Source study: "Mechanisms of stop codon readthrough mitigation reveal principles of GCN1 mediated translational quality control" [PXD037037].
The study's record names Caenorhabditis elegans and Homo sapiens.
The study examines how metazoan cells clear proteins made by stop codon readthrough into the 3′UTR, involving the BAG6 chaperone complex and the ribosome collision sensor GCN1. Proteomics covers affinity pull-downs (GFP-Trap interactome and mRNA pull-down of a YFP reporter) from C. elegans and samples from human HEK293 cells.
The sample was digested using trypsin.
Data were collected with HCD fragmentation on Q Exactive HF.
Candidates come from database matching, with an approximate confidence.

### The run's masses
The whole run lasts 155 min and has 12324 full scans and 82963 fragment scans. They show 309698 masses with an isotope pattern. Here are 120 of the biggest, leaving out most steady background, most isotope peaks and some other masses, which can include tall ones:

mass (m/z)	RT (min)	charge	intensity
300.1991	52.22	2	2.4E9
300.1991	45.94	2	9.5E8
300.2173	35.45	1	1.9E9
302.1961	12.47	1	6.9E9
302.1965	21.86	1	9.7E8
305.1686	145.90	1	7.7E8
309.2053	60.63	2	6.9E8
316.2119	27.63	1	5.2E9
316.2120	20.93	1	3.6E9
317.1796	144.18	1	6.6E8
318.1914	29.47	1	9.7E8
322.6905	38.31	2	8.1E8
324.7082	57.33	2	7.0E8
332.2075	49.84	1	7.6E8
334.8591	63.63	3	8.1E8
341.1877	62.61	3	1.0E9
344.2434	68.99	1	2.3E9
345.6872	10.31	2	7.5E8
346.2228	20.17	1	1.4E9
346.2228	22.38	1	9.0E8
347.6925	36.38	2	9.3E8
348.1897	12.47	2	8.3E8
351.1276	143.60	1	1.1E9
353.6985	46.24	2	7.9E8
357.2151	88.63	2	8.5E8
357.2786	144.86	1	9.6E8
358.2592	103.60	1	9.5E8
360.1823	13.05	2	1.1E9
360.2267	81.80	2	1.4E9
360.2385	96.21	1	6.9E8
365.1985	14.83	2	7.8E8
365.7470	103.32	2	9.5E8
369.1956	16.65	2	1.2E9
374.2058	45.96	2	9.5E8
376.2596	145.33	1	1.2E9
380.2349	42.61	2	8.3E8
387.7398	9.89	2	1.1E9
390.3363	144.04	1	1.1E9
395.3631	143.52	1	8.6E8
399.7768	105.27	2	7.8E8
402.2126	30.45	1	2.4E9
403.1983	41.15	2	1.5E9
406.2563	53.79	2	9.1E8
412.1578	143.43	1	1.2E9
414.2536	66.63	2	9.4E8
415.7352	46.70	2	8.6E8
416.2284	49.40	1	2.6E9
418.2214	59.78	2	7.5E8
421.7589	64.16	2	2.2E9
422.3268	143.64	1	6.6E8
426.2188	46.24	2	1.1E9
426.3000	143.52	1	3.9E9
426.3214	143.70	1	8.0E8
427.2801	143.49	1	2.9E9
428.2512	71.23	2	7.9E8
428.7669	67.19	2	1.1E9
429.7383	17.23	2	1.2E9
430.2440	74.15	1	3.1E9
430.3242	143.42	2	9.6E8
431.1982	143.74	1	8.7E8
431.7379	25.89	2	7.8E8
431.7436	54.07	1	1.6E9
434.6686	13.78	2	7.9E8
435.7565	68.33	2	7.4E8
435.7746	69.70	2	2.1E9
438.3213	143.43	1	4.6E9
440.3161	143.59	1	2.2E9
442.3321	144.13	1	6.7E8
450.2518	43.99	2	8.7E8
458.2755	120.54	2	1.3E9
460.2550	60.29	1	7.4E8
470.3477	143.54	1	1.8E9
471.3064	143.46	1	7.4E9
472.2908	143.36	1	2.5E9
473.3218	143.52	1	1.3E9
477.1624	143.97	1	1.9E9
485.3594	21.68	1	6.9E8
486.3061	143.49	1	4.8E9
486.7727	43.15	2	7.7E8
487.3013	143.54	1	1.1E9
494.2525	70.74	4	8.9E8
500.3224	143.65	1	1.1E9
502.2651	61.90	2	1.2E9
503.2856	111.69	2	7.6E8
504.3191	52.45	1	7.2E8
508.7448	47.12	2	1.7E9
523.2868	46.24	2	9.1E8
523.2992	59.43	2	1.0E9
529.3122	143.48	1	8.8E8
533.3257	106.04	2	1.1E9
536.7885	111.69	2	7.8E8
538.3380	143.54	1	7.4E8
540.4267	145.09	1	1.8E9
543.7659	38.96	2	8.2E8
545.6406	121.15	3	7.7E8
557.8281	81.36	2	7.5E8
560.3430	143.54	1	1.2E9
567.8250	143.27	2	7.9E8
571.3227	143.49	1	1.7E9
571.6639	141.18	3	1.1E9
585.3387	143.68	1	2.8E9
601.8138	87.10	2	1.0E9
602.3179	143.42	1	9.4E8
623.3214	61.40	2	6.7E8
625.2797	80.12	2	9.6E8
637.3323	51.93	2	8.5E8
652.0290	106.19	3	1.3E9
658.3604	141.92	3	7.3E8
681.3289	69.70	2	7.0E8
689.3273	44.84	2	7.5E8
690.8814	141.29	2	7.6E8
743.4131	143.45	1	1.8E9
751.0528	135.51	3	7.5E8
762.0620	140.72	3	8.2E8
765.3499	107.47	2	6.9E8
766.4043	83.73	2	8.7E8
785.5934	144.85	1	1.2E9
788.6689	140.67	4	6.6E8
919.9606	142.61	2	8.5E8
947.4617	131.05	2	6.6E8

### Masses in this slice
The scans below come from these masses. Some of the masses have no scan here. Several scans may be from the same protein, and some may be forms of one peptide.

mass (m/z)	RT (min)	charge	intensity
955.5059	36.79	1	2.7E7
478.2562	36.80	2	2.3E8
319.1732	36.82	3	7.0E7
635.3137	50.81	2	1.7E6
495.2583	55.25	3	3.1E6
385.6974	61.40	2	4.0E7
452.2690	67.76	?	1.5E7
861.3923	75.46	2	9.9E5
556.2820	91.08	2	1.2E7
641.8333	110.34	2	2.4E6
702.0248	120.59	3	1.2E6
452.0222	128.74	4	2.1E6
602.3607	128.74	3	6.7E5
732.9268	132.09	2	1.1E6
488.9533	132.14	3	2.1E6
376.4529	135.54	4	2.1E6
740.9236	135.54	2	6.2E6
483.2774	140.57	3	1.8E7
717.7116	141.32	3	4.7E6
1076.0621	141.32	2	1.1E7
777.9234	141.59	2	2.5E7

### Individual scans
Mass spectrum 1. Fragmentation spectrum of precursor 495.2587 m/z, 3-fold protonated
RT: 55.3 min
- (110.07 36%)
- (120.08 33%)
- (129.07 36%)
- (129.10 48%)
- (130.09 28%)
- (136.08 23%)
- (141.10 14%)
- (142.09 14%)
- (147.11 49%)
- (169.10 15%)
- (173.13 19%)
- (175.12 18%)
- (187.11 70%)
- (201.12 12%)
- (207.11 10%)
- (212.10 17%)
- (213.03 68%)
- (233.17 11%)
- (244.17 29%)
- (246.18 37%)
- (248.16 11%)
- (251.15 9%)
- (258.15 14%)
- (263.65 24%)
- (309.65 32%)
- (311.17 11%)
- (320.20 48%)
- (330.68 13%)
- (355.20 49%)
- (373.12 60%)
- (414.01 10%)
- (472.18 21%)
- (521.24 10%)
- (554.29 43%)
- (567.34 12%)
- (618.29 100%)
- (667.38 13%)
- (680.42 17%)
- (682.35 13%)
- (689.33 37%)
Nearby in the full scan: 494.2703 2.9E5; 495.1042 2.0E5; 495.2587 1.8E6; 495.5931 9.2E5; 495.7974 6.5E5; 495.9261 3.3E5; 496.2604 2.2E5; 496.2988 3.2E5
Peak assignments: y1 +K (147.11); y2 +V (246.18); y4 +C[+57.0215]D (521.24); y5 +P (618.29); y5 2+ (309.65); y6 +A (689.33); b2 +GA (129.07); b6 (554.29); b8 +GA (682.35); y1-H2O (129.10); y1-NH3 (130.09); int. PAK[+58.0055] (355.20); int. PC[+57.0215]D (373.12); int. PC[+57.0215]DV (472.18)
Peptide candidates: {"GAPAK[+58.0055]AGAIAPC[+57.0215]DVK": "70%"}
From: Large ribosomal subunit protein uL10 (rplp-0, Q93572), if the peptide is right

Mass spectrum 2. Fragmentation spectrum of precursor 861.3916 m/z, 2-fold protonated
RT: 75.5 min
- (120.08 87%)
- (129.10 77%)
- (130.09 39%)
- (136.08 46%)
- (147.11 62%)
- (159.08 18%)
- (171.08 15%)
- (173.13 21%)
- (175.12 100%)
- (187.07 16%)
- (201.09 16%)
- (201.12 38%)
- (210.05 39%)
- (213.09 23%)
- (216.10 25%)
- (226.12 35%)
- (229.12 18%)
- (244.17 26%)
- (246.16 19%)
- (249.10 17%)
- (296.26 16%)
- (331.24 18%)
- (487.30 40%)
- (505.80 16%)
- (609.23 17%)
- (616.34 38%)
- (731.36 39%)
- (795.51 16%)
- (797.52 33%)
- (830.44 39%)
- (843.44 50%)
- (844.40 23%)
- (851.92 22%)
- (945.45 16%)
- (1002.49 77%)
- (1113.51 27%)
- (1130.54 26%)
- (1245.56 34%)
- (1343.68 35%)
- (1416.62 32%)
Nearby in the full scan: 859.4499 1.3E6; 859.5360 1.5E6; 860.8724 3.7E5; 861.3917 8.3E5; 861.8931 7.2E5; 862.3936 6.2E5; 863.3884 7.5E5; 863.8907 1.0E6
Peak assignments: y1 +R (175.12); y2 +A (246.16); y5 +GAL (487.30); y6 +E (616.34); y7 +D (731.36); y8 +V (830.44); y9 +D (945.45); y10 +G (1002.49); y11 +Q (1130.54); y12 +D (1245.56); y14 +GN (1416.62); b2 +GT (159.08); y11-NH3 (1113.51); int. EG (187.07); Imm-F (120.08)
Peptide candidates: {"GTFGNDQGDVDEGALAR": "99%"}
From: Structural maintenance of chromosomes protein 6 homolog smc-6 (smc-6, G5EG17)

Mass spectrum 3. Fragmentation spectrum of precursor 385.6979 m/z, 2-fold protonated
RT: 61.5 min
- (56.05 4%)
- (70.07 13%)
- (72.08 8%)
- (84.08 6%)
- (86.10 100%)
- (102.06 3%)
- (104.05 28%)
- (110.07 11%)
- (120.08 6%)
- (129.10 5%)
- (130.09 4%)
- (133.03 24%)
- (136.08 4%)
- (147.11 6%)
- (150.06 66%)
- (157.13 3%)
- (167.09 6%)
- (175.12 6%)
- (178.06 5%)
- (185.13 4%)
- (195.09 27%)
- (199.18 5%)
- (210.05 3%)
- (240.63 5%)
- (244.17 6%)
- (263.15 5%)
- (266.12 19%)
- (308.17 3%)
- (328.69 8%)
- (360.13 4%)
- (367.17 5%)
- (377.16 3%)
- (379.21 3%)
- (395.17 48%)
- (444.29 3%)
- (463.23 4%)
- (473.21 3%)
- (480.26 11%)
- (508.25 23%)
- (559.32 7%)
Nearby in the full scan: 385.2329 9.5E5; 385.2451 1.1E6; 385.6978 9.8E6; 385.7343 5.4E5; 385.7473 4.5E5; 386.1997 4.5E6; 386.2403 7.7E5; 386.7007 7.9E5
Peak assignments: y1 +M (150.06); y2 +L (263.15); b2 +GH (195.09); b3 +A (266.12); b4 +E (395.17); b5 +I (508.25); b4-H2O (377.16); a2 (167.09); a4 (367.17); a5 (480.26); Imm-L/I (86.10); Imm-E (102.06); Imm-M (104.05); Imm-H (110.07)
Peptide candidates: {"GHAEILM": "95%"}
From: Large ribosomal subunit protein uL10 (rplp-0, Q93572)

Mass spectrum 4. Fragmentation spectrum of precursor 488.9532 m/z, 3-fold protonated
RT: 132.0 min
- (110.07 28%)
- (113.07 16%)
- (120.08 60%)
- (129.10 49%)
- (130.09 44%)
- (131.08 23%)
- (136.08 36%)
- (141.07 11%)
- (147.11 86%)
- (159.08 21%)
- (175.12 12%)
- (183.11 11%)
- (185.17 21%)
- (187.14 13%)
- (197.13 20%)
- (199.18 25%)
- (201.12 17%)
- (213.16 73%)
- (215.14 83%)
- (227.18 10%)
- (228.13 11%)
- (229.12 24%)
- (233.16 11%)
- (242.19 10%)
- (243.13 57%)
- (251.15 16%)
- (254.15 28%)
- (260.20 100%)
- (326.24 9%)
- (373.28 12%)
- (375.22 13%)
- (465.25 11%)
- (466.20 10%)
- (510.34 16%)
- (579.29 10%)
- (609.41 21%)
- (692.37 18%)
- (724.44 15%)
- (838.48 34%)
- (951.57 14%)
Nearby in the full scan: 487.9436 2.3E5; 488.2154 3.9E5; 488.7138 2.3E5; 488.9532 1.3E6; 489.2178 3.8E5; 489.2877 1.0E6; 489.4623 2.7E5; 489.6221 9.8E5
Peak assignments: y1 +K (147.11); y2 +I (260.20); y3 +L (373.28); y3 2+ (187.14); y4 +H (510.34); y5 +V (609.41); y6 +D (724.44); y7 +N (838.48); y8 +L (951.57); b2 +GT (159.08); y1-H2O (129.10); y1-NH3 (130.09); y2-H2O (242.19); b2-H2O (141.07); b3-H2O (254.15); a2 (131.08); int. TI-H2O (197.13); int. IL-CO (199.18); int. TI (215.14); int. IL (227.18); int. LN (228.13); int. IE (243.13); int. HL (251.15); int. DVHL (465.25); int. NDVH (466.20); Imm-H (110.07)
Peptide candidates: {"GTIEILNDVHLIK": "99%"}
From: Large ribosomal subunit protein uL10 (rplp-0, Q93572)

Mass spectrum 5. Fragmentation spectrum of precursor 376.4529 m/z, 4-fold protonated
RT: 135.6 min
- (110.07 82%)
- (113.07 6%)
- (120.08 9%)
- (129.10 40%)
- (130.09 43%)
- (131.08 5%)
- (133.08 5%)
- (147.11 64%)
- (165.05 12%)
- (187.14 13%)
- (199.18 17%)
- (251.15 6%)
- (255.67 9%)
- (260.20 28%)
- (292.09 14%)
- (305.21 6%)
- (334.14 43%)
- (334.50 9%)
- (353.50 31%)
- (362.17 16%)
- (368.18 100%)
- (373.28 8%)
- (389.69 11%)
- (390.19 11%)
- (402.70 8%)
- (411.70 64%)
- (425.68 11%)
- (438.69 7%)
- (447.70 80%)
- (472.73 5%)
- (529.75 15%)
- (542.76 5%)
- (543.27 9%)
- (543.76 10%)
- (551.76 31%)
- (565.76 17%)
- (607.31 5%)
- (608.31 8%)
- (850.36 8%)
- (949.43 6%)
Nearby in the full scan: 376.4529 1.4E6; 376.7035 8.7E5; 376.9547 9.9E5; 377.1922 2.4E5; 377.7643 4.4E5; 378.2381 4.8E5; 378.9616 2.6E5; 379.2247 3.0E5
Peak assignments: y1 +K (147.11); y2 +I (260.20); y3 +L (373.28); y3 2+ (187.14); y4 2+ +H (255.67); y5 2+ +V (305.21); b10 2+ (565.76); y1-H2O (129.10); y1-NH3 (130.09); y10-H2O 2+ (607.31); a2 (131.08); Imm-H (110.07)
Peptide candidates: {"GTIEILNDVHLIK with a calcium ion in place of two protons (+37.947 Da); the site is not settled": "40%"}
From: Large ribosomal subunit protein uL10 (rplp-0, Q93572), if the peptide is right

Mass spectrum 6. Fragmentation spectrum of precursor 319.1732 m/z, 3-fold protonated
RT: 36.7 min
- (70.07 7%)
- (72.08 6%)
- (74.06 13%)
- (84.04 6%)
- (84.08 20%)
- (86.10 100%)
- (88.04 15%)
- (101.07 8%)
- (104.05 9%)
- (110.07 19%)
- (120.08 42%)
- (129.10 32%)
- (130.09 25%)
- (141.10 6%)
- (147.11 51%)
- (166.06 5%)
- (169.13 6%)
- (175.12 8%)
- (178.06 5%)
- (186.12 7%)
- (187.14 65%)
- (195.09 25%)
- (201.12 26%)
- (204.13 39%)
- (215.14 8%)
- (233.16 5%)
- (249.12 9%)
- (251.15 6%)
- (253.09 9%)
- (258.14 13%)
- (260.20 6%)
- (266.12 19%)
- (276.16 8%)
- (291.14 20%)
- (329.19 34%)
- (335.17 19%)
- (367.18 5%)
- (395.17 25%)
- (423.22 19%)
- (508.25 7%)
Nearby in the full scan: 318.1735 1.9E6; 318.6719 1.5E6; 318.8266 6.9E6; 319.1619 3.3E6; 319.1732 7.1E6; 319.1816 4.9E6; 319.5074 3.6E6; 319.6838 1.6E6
Compared with scan 3, this peptide measures about 185.12 Da heavier. Recurring here: scan 3's b2, b3, b4 and b5. Shifted by that mass: that scan's y1 to 335.17 (y3 here).
Peak assignments: y1 +K (147.11); y1 2+ (74.06); y2 +G (204.13); y3 +M (335.17); b2 +GH (195.09); b3 +A (266.12); b4 +E (395.17); b5 +I (508.25); y1-H2O (129.10); y1-NH3 (130.09); y2-H2O (186.12); a4 (367.18); Imm-E-H2O (84.04); Imm-K-NH3 (84.08); Imm-L/I (86.10); Imm-M (104.05); Imm-H (110.07)
Peptide candidates: {"GHAEILMGK": "99%"}
From: Large ribosomal subunit protein uL10 (rplp-0, Q93572)

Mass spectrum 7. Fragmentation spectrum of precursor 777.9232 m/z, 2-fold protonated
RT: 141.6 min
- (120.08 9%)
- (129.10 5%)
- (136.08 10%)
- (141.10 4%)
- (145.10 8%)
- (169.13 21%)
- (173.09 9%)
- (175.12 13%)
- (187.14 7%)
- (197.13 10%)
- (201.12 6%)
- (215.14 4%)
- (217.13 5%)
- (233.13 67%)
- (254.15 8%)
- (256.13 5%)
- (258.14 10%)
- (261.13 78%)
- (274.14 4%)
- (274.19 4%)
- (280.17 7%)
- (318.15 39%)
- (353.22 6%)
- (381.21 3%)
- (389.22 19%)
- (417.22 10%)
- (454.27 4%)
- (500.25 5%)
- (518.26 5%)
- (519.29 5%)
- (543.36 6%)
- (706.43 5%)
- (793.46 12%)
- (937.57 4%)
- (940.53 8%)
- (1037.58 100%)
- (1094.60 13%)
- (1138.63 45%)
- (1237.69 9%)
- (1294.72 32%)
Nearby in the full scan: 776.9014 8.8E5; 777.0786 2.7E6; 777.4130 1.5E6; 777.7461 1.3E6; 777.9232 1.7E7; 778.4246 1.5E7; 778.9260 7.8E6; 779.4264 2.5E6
Peak assignments: y1 +R (175.12); y2 +V (274.19); y5 +GLV (543.36); y6 +Y (706.43); y7 +S (793.46); y8 +F (940.53); y9 +P (1037.58); y9 2+ (519.29); y10 +T (1138.63); y11 +V (1237.69); y12 +G (1294.72); b2 +M[+15.9949]L (261.13); b3 +G (318.15); b4 +V (417.22); b5 +T (518.26); b2-CH4SO (197.13); b3-CH4SO (254.15); b4-CH4SO (353.22); b5-CH4SO (454.27); b5-H2O (500.25); a2 (233.13); a4 (389.22); int. VT (201.12); int. GVT (258.14); Imm-F (120.08); Imm-Y (136.08)
Peptide candidates: {"M[+15.9949]LGVTPFSYGLVVR": "99%"}
From: Large ribosomal subunit protein uL10 (rplp-0, Q93572)

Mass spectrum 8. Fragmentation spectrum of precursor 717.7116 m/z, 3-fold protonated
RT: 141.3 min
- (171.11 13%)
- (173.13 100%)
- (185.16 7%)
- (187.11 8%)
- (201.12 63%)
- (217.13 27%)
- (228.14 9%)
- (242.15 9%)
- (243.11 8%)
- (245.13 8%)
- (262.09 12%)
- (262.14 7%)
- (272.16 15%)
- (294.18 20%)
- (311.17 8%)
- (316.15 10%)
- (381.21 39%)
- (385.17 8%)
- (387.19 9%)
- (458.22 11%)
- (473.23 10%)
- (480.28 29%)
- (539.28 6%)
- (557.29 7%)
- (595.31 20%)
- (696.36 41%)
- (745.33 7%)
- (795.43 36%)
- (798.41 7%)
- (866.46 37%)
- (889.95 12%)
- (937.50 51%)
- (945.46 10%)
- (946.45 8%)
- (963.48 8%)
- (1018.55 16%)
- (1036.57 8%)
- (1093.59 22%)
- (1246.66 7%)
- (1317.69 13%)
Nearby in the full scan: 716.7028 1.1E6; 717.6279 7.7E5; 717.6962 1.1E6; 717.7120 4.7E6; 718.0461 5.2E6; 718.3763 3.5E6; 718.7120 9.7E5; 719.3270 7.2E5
Peak assignments: y2 +FK (294.18); y3 +S (381.21); y4 +V (480.28); y5 +D (595.31); y6 +T (696.36); y7 +V (795.43); y8 +A (866.46); y9 +A (937.50); y10 +V (1036.57); y11 +G (1093.59); b2 +SL (201.12); b3 +A (272.16); b8 (798.41); y10-H2O (1018.55); b6-NH3 (539.28); a2 (173.13); int. GL (171.11); int. VS (187.11); int. GVA (228.14); int. LQ (242.15); int. QN (243.11); int. NM[+15.9949] (262.09); int. VTD (316.15); int. AVTD (387.19)
Peptide candidates: {"SLANGLQNM[+15.9949]LGVAAVTDVSFK": "99%"}
From: Large ribosomal subunit protein uL10 (rplp-0, Q93572)

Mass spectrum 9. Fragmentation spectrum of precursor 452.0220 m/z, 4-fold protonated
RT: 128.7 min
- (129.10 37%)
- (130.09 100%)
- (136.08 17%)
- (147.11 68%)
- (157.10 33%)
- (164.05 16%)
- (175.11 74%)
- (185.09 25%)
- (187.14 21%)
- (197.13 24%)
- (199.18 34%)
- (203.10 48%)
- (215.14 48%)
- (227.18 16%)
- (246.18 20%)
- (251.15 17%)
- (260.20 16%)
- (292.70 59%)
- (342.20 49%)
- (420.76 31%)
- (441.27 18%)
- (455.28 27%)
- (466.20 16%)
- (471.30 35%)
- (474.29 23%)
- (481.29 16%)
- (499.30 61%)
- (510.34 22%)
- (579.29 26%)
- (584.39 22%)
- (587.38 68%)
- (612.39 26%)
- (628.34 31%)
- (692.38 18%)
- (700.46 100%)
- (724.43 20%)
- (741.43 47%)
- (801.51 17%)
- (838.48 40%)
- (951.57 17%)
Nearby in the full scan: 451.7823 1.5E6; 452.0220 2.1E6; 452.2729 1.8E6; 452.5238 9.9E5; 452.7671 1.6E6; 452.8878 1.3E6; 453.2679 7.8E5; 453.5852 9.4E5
Relative to scan 4, this peptide measures about 340.22 Da heavier. Shared peaks include scan 4's y1, y2, y3 2+, y4, y6, y7 and y8. Shifted by that mass: scan 4's b2 to 499.30 (b5 here).
Peak assignments: y1 +K (147.11); y2 +I (260.20); y3 2+ +L (187.14); y4 +H (510.34); y6 +DV (724.43); y7 +N (838.48); y8 +L (951.57); b5 (499.30); b6 +I (612.39); b7 +E (741.43); y1-H2O (129.10); y1-NH3 (130.09); b5-H2O (481.29); a5 (471.30); a6 (584.39); int. NDVH (466.20)
Peptide candidates: {"IARGTIEILNDVHLIK": "99%"}
From: Large ribosomal subunit protein uL10 (rplp-0, Q93572)
Apparently also in the isolation window: TTLLDLVK, charge 2, m/z 451.78; its peaks: b2 (203.10); y2 (246.18); y4 (474.29); y5 (587.38); y6 (700.46); y7 (801.51)

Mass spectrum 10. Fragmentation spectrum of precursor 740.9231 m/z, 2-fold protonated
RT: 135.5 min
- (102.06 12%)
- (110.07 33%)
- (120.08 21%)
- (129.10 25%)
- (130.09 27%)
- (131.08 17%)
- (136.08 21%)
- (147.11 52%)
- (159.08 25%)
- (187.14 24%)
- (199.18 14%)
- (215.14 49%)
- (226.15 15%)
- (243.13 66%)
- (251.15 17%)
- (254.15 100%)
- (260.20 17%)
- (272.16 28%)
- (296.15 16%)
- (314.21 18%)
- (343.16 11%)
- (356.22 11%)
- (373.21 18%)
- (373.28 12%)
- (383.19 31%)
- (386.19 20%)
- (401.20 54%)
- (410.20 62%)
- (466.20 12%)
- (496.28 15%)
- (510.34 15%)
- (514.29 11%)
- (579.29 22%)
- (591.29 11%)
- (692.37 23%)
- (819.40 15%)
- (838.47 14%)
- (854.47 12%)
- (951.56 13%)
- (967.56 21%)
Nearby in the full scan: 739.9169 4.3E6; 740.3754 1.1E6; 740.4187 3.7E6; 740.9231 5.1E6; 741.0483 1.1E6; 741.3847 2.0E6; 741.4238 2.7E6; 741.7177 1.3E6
Peak assignments: y1 +K (147.11); y2 +I (260.20); y3 +L (373.28); y7 (854.47); y8 +L (967.56); b2 +GT (159.08); b3 +I (272.16); b4 +E (401.20); b5 +I (514.29); y1-H2O (129.10); y1-NH3 (130.09); b3-H2O (254.15); b4-H2O (383.19); b5-H2O (496.28); a2 (131.08); a4 (373.21); int. TI-CO (187.14); int. TI (215.14); int. IE (243.13); int. LND (343.16); int. IEI (356.22); Imm-E (102.06); Imm-H (110.07)
Peptide candidates: {"GTIEILNDVH[+15.9949]LIK": "30%"}
From: Large ribosomal subunit protein uL10 (rplp-0, Q93572), if the peptide is right

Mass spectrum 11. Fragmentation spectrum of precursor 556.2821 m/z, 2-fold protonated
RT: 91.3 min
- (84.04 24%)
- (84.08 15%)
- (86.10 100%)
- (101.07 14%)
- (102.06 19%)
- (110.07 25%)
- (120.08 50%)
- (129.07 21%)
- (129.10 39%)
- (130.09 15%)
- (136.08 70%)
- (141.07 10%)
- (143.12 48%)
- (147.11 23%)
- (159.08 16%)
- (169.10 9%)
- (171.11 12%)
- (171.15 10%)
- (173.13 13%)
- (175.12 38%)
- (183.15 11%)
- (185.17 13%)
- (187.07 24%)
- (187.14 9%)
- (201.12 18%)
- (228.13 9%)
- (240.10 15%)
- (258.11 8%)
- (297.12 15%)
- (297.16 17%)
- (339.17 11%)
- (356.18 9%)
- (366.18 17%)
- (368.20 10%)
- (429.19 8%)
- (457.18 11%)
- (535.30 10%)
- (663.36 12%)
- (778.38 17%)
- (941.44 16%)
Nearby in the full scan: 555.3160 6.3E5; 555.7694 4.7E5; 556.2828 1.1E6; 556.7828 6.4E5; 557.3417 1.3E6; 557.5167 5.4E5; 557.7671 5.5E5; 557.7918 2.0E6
Peak assignments: nothing assigned
Peptide candidates: not identified

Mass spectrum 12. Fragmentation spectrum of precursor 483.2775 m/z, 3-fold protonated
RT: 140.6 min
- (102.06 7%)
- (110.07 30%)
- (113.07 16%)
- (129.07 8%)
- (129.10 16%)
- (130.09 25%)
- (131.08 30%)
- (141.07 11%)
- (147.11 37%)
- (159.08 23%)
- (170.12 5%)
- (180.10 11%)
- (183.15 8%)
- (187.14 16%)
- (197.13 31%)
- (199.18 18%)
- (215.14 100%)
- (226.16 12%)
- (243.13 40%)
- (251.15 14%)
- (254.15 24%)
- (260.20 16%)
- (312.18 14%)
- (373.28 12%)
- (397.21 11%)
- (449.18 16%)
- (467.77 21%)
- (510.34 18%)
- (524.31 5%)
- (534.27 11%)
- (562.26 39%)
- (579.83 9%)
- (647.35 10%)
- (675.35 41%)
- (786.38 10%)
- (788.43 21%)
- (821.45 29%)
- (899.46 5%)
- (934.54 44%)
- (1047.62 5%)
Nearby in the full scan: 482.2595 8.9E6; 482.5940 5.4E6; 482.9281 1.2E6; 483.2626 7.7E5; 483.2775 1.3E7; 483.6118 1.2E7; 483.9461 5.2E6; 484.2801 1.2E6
Against scan 4, this peptide measures about 17.03 Da lighter. The peaks in common include that scan's b2, y1, y2, y3, y3 2+ and y4. Shifted by that mass: scan 4's y7 to 821.45, y8 to 934.54.
Peak assignments: y1 +K (147.11); y2 +I (260.20); y3 +L (373.28); y3 2+ (187.14); y4 +H (510.34); y7 +N[-17.0265]DV (821.45); y8 +L (934.54); y8 2+ (467.77); y9 +I (1047.62); y9 2+ (524.31); b2 +GT (159.08); y1-H2O (129.10); y1-NH3 (130.09); y10-H2O 2+ (579.83); b2-H2O (141.07); b3-H2O (254.15); a2 (131.08); int. TI-H2O (197.13); int. TI (215.14); int. IE (243.13); int. HL (251.15); int. N[-17.0265]DVH (449.18); Imm-E (102.06); Imm-H (110.07)
Peptide candidates: {"GTIEILN[-17.0265]DVHLIK": "70%"}
From: Large ribosomal subunit protein uL10 (rplp-0, Q93572), if the peptide is right

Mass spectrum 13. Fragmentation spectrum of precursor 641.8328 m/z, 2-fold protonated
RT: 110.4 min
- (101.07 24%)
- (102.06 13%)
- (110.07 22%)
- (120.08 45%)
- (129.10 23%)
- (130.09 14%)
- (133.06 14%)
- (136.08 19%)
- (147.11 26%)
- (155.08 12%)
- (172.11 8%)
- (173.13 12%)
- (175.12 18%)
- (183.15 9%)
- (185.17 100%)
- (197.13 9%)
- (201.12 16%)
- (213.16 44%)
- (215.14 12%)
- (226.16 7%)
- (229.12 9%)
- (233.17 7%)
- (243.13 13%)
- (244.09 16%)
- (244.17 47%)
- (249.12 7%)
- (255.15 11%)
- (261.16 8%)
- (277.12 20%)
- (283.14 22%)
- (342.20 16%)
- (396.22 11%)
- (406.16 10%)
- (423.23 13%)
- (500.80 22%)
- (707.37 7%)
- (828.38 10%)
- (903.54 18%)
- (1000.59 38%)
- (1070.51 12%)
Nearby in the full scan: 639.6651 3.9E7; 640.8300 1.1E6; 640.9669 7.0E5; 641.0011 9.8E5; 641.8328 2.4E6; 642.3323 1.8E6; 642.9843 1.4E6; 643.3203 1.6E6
Peak assignments: nothing assigned
Peptide candidates: no reliable match

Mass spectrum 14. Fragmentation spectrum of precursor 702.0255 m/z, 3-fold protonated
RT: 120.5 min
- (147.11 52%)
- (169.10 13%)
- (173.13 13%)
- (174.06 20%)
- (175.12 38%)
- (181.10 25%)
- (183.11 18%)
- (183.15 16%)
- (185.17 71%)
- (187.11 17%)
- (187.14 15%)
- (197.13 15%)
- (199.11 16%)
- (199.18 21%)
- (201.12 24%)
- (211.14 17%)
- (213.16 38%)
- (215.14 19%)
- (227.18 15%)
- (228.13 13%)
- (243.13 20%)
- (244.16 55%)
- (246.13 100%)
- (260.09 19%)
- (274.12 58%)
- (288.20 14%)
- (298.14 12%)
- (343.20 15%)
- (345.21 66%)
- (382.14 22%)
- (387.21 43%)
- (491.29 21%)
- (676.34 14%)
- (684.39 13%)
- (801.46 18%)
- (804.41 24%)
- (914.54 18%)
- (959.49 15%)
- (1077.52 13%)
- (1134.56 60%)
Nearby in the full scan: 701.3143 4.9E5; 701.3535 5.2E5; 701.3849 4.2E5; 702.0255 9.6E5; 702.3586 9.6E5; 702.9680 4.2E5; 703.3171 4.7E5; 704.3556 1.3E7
Peak assignments: y1 +R (175.12); y2 +I (288.20); y5 +MQE (676.34); y6 +Q (804.41); y9 +GSK[+58.0055] (1134.56); b2 +C[+57.0215]L (274.12); b3 +L (387.21); a2 (246.13)
Peptide candidates: {"C[+57.0215]LLVGVDNVGSK[+58.0055]QMQEIR": "40%"}
From: Large ribosomal subunit protein uL10 (rplp-0, Q93572), if the peptide is right

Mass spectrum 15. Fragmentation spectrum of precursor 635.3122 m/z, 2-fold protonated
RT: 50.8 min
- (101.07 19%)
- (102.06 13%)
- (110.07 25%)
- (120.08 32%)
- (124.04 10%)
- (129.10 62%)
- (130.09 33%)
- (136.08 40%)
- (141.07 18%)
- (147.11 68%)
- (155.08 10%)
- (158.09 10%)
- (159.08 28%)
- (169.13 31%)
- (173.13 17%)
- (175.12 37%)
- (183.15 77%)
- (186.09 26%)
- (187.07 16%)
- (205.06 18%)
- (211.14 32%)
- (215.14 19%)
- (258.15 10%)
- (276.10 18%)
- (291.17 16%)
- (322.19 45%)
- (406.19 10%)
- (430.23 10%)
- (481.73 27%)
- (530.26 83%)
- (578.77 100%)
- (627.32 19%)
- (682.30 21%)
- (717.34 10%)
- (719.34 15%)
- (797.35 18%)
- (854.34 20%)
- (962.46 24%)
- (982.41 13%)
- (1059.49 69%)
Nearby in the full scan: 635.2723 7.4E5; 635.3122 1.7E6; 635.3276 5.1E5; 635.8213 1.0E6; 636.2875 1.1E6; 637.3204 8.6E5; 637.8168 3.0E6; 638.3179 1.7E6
Peak assignments: y1 +K (147.11); y4 +GPE (430.23); y7 +TGM (719.34); y10 +PQN[+0.9840] (1059.49); y11 2+ +P (578.77); b2 +LP (211.14); y1-H2O (129.10); y1-NH3 (130.09); y2-H2O (258.15); a2 (183.15); Imm-Q (101.07); Imm-E (102.06)
Peptide candidates: {"LPPQN[+0.9840]TGMGPEK": "75%", "LPPQ[+0.9840]NTGMGPEK": "15%"}
The site of the modification is ambiguous.
From: Large ribosomal subunit protein uL10 (rplp-0, Q93572)

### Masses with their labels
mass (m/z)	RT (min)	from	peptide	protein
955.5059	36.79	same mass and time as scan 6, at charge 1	GHAEILMGK	rplp-0
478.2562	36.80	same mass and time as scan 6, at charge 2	GHAEILMGK	rplp-0
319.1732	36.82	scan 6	GHAEILMGK	rplp-0
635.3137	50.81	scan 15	LPPQN[+0.9840]TGMGPEK (site uncertain)	rplp-0
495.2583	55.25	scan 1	GAPAK[+58.0055]AGAIAPC[+57.0215]DVK (uncertain)	rplp-0, if the peptide is right
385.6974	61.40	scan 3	GHAEILM	rplp-0
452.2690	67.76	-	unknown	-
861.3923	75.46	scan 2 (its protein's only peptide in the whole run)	GTFGNDQGDVDEGALAR	smc-6 (rests on one peptide)
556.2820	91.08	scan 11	unknown	-
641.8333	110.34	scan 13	unknown	-
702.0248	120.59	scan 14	C[+57.0215]LLVGVDNVGSK[+58.0055]QMQEIR (only a guess)	rplp-0, if the peptide is right
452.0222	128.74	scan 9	IARGTIEILNDVHLIK	rplp-0
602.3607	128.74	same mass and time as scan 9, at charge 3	IARGTIEILNDVHLIK	rplp-0
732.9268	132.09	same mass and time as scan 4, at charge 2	GTIEILNDVHLIK	rplp-0
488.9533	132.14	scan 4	GTIEILNDVHLIK	rplp-0
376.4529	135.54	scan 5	GTIEILNDVHLIK plus a calcium ion in place of two protons (+37.947 Da), site not determined (only a guess)	rplp-0, if the peptide is right
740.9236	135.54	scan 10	GTIEILNDVH[+15.9949]LIK (only a guess)	rplp-0, if the peptide is right
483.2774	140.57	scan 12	GTIEILN[-17.0265]DVHLIK (uncertain)	rplp-0, if the peptide is right
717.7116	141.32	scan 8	SLANGLQNM[+15.9949]LGVAAVTDVSFK	rplp-0
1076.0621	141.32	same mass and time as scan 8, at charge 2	SLANGLQNM[+15.9949]LGVAAVTDVSFK	rplp-0
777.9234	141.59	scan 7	M[+15.9949]LGVTPFSYGLVVR	rplp-0

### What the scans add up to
- Scans 3, 4, 6, 7, 8, 9 and 15: 7 peptides of Large ribosomal subunit protein uL10 (rplp-0, Q93572). These scans cover residues 49-57, 123-134, 147-162, 177-190 and 240-260 of its 312 residues. Scans 1, 5, 10, 12 and 14 may belong here too.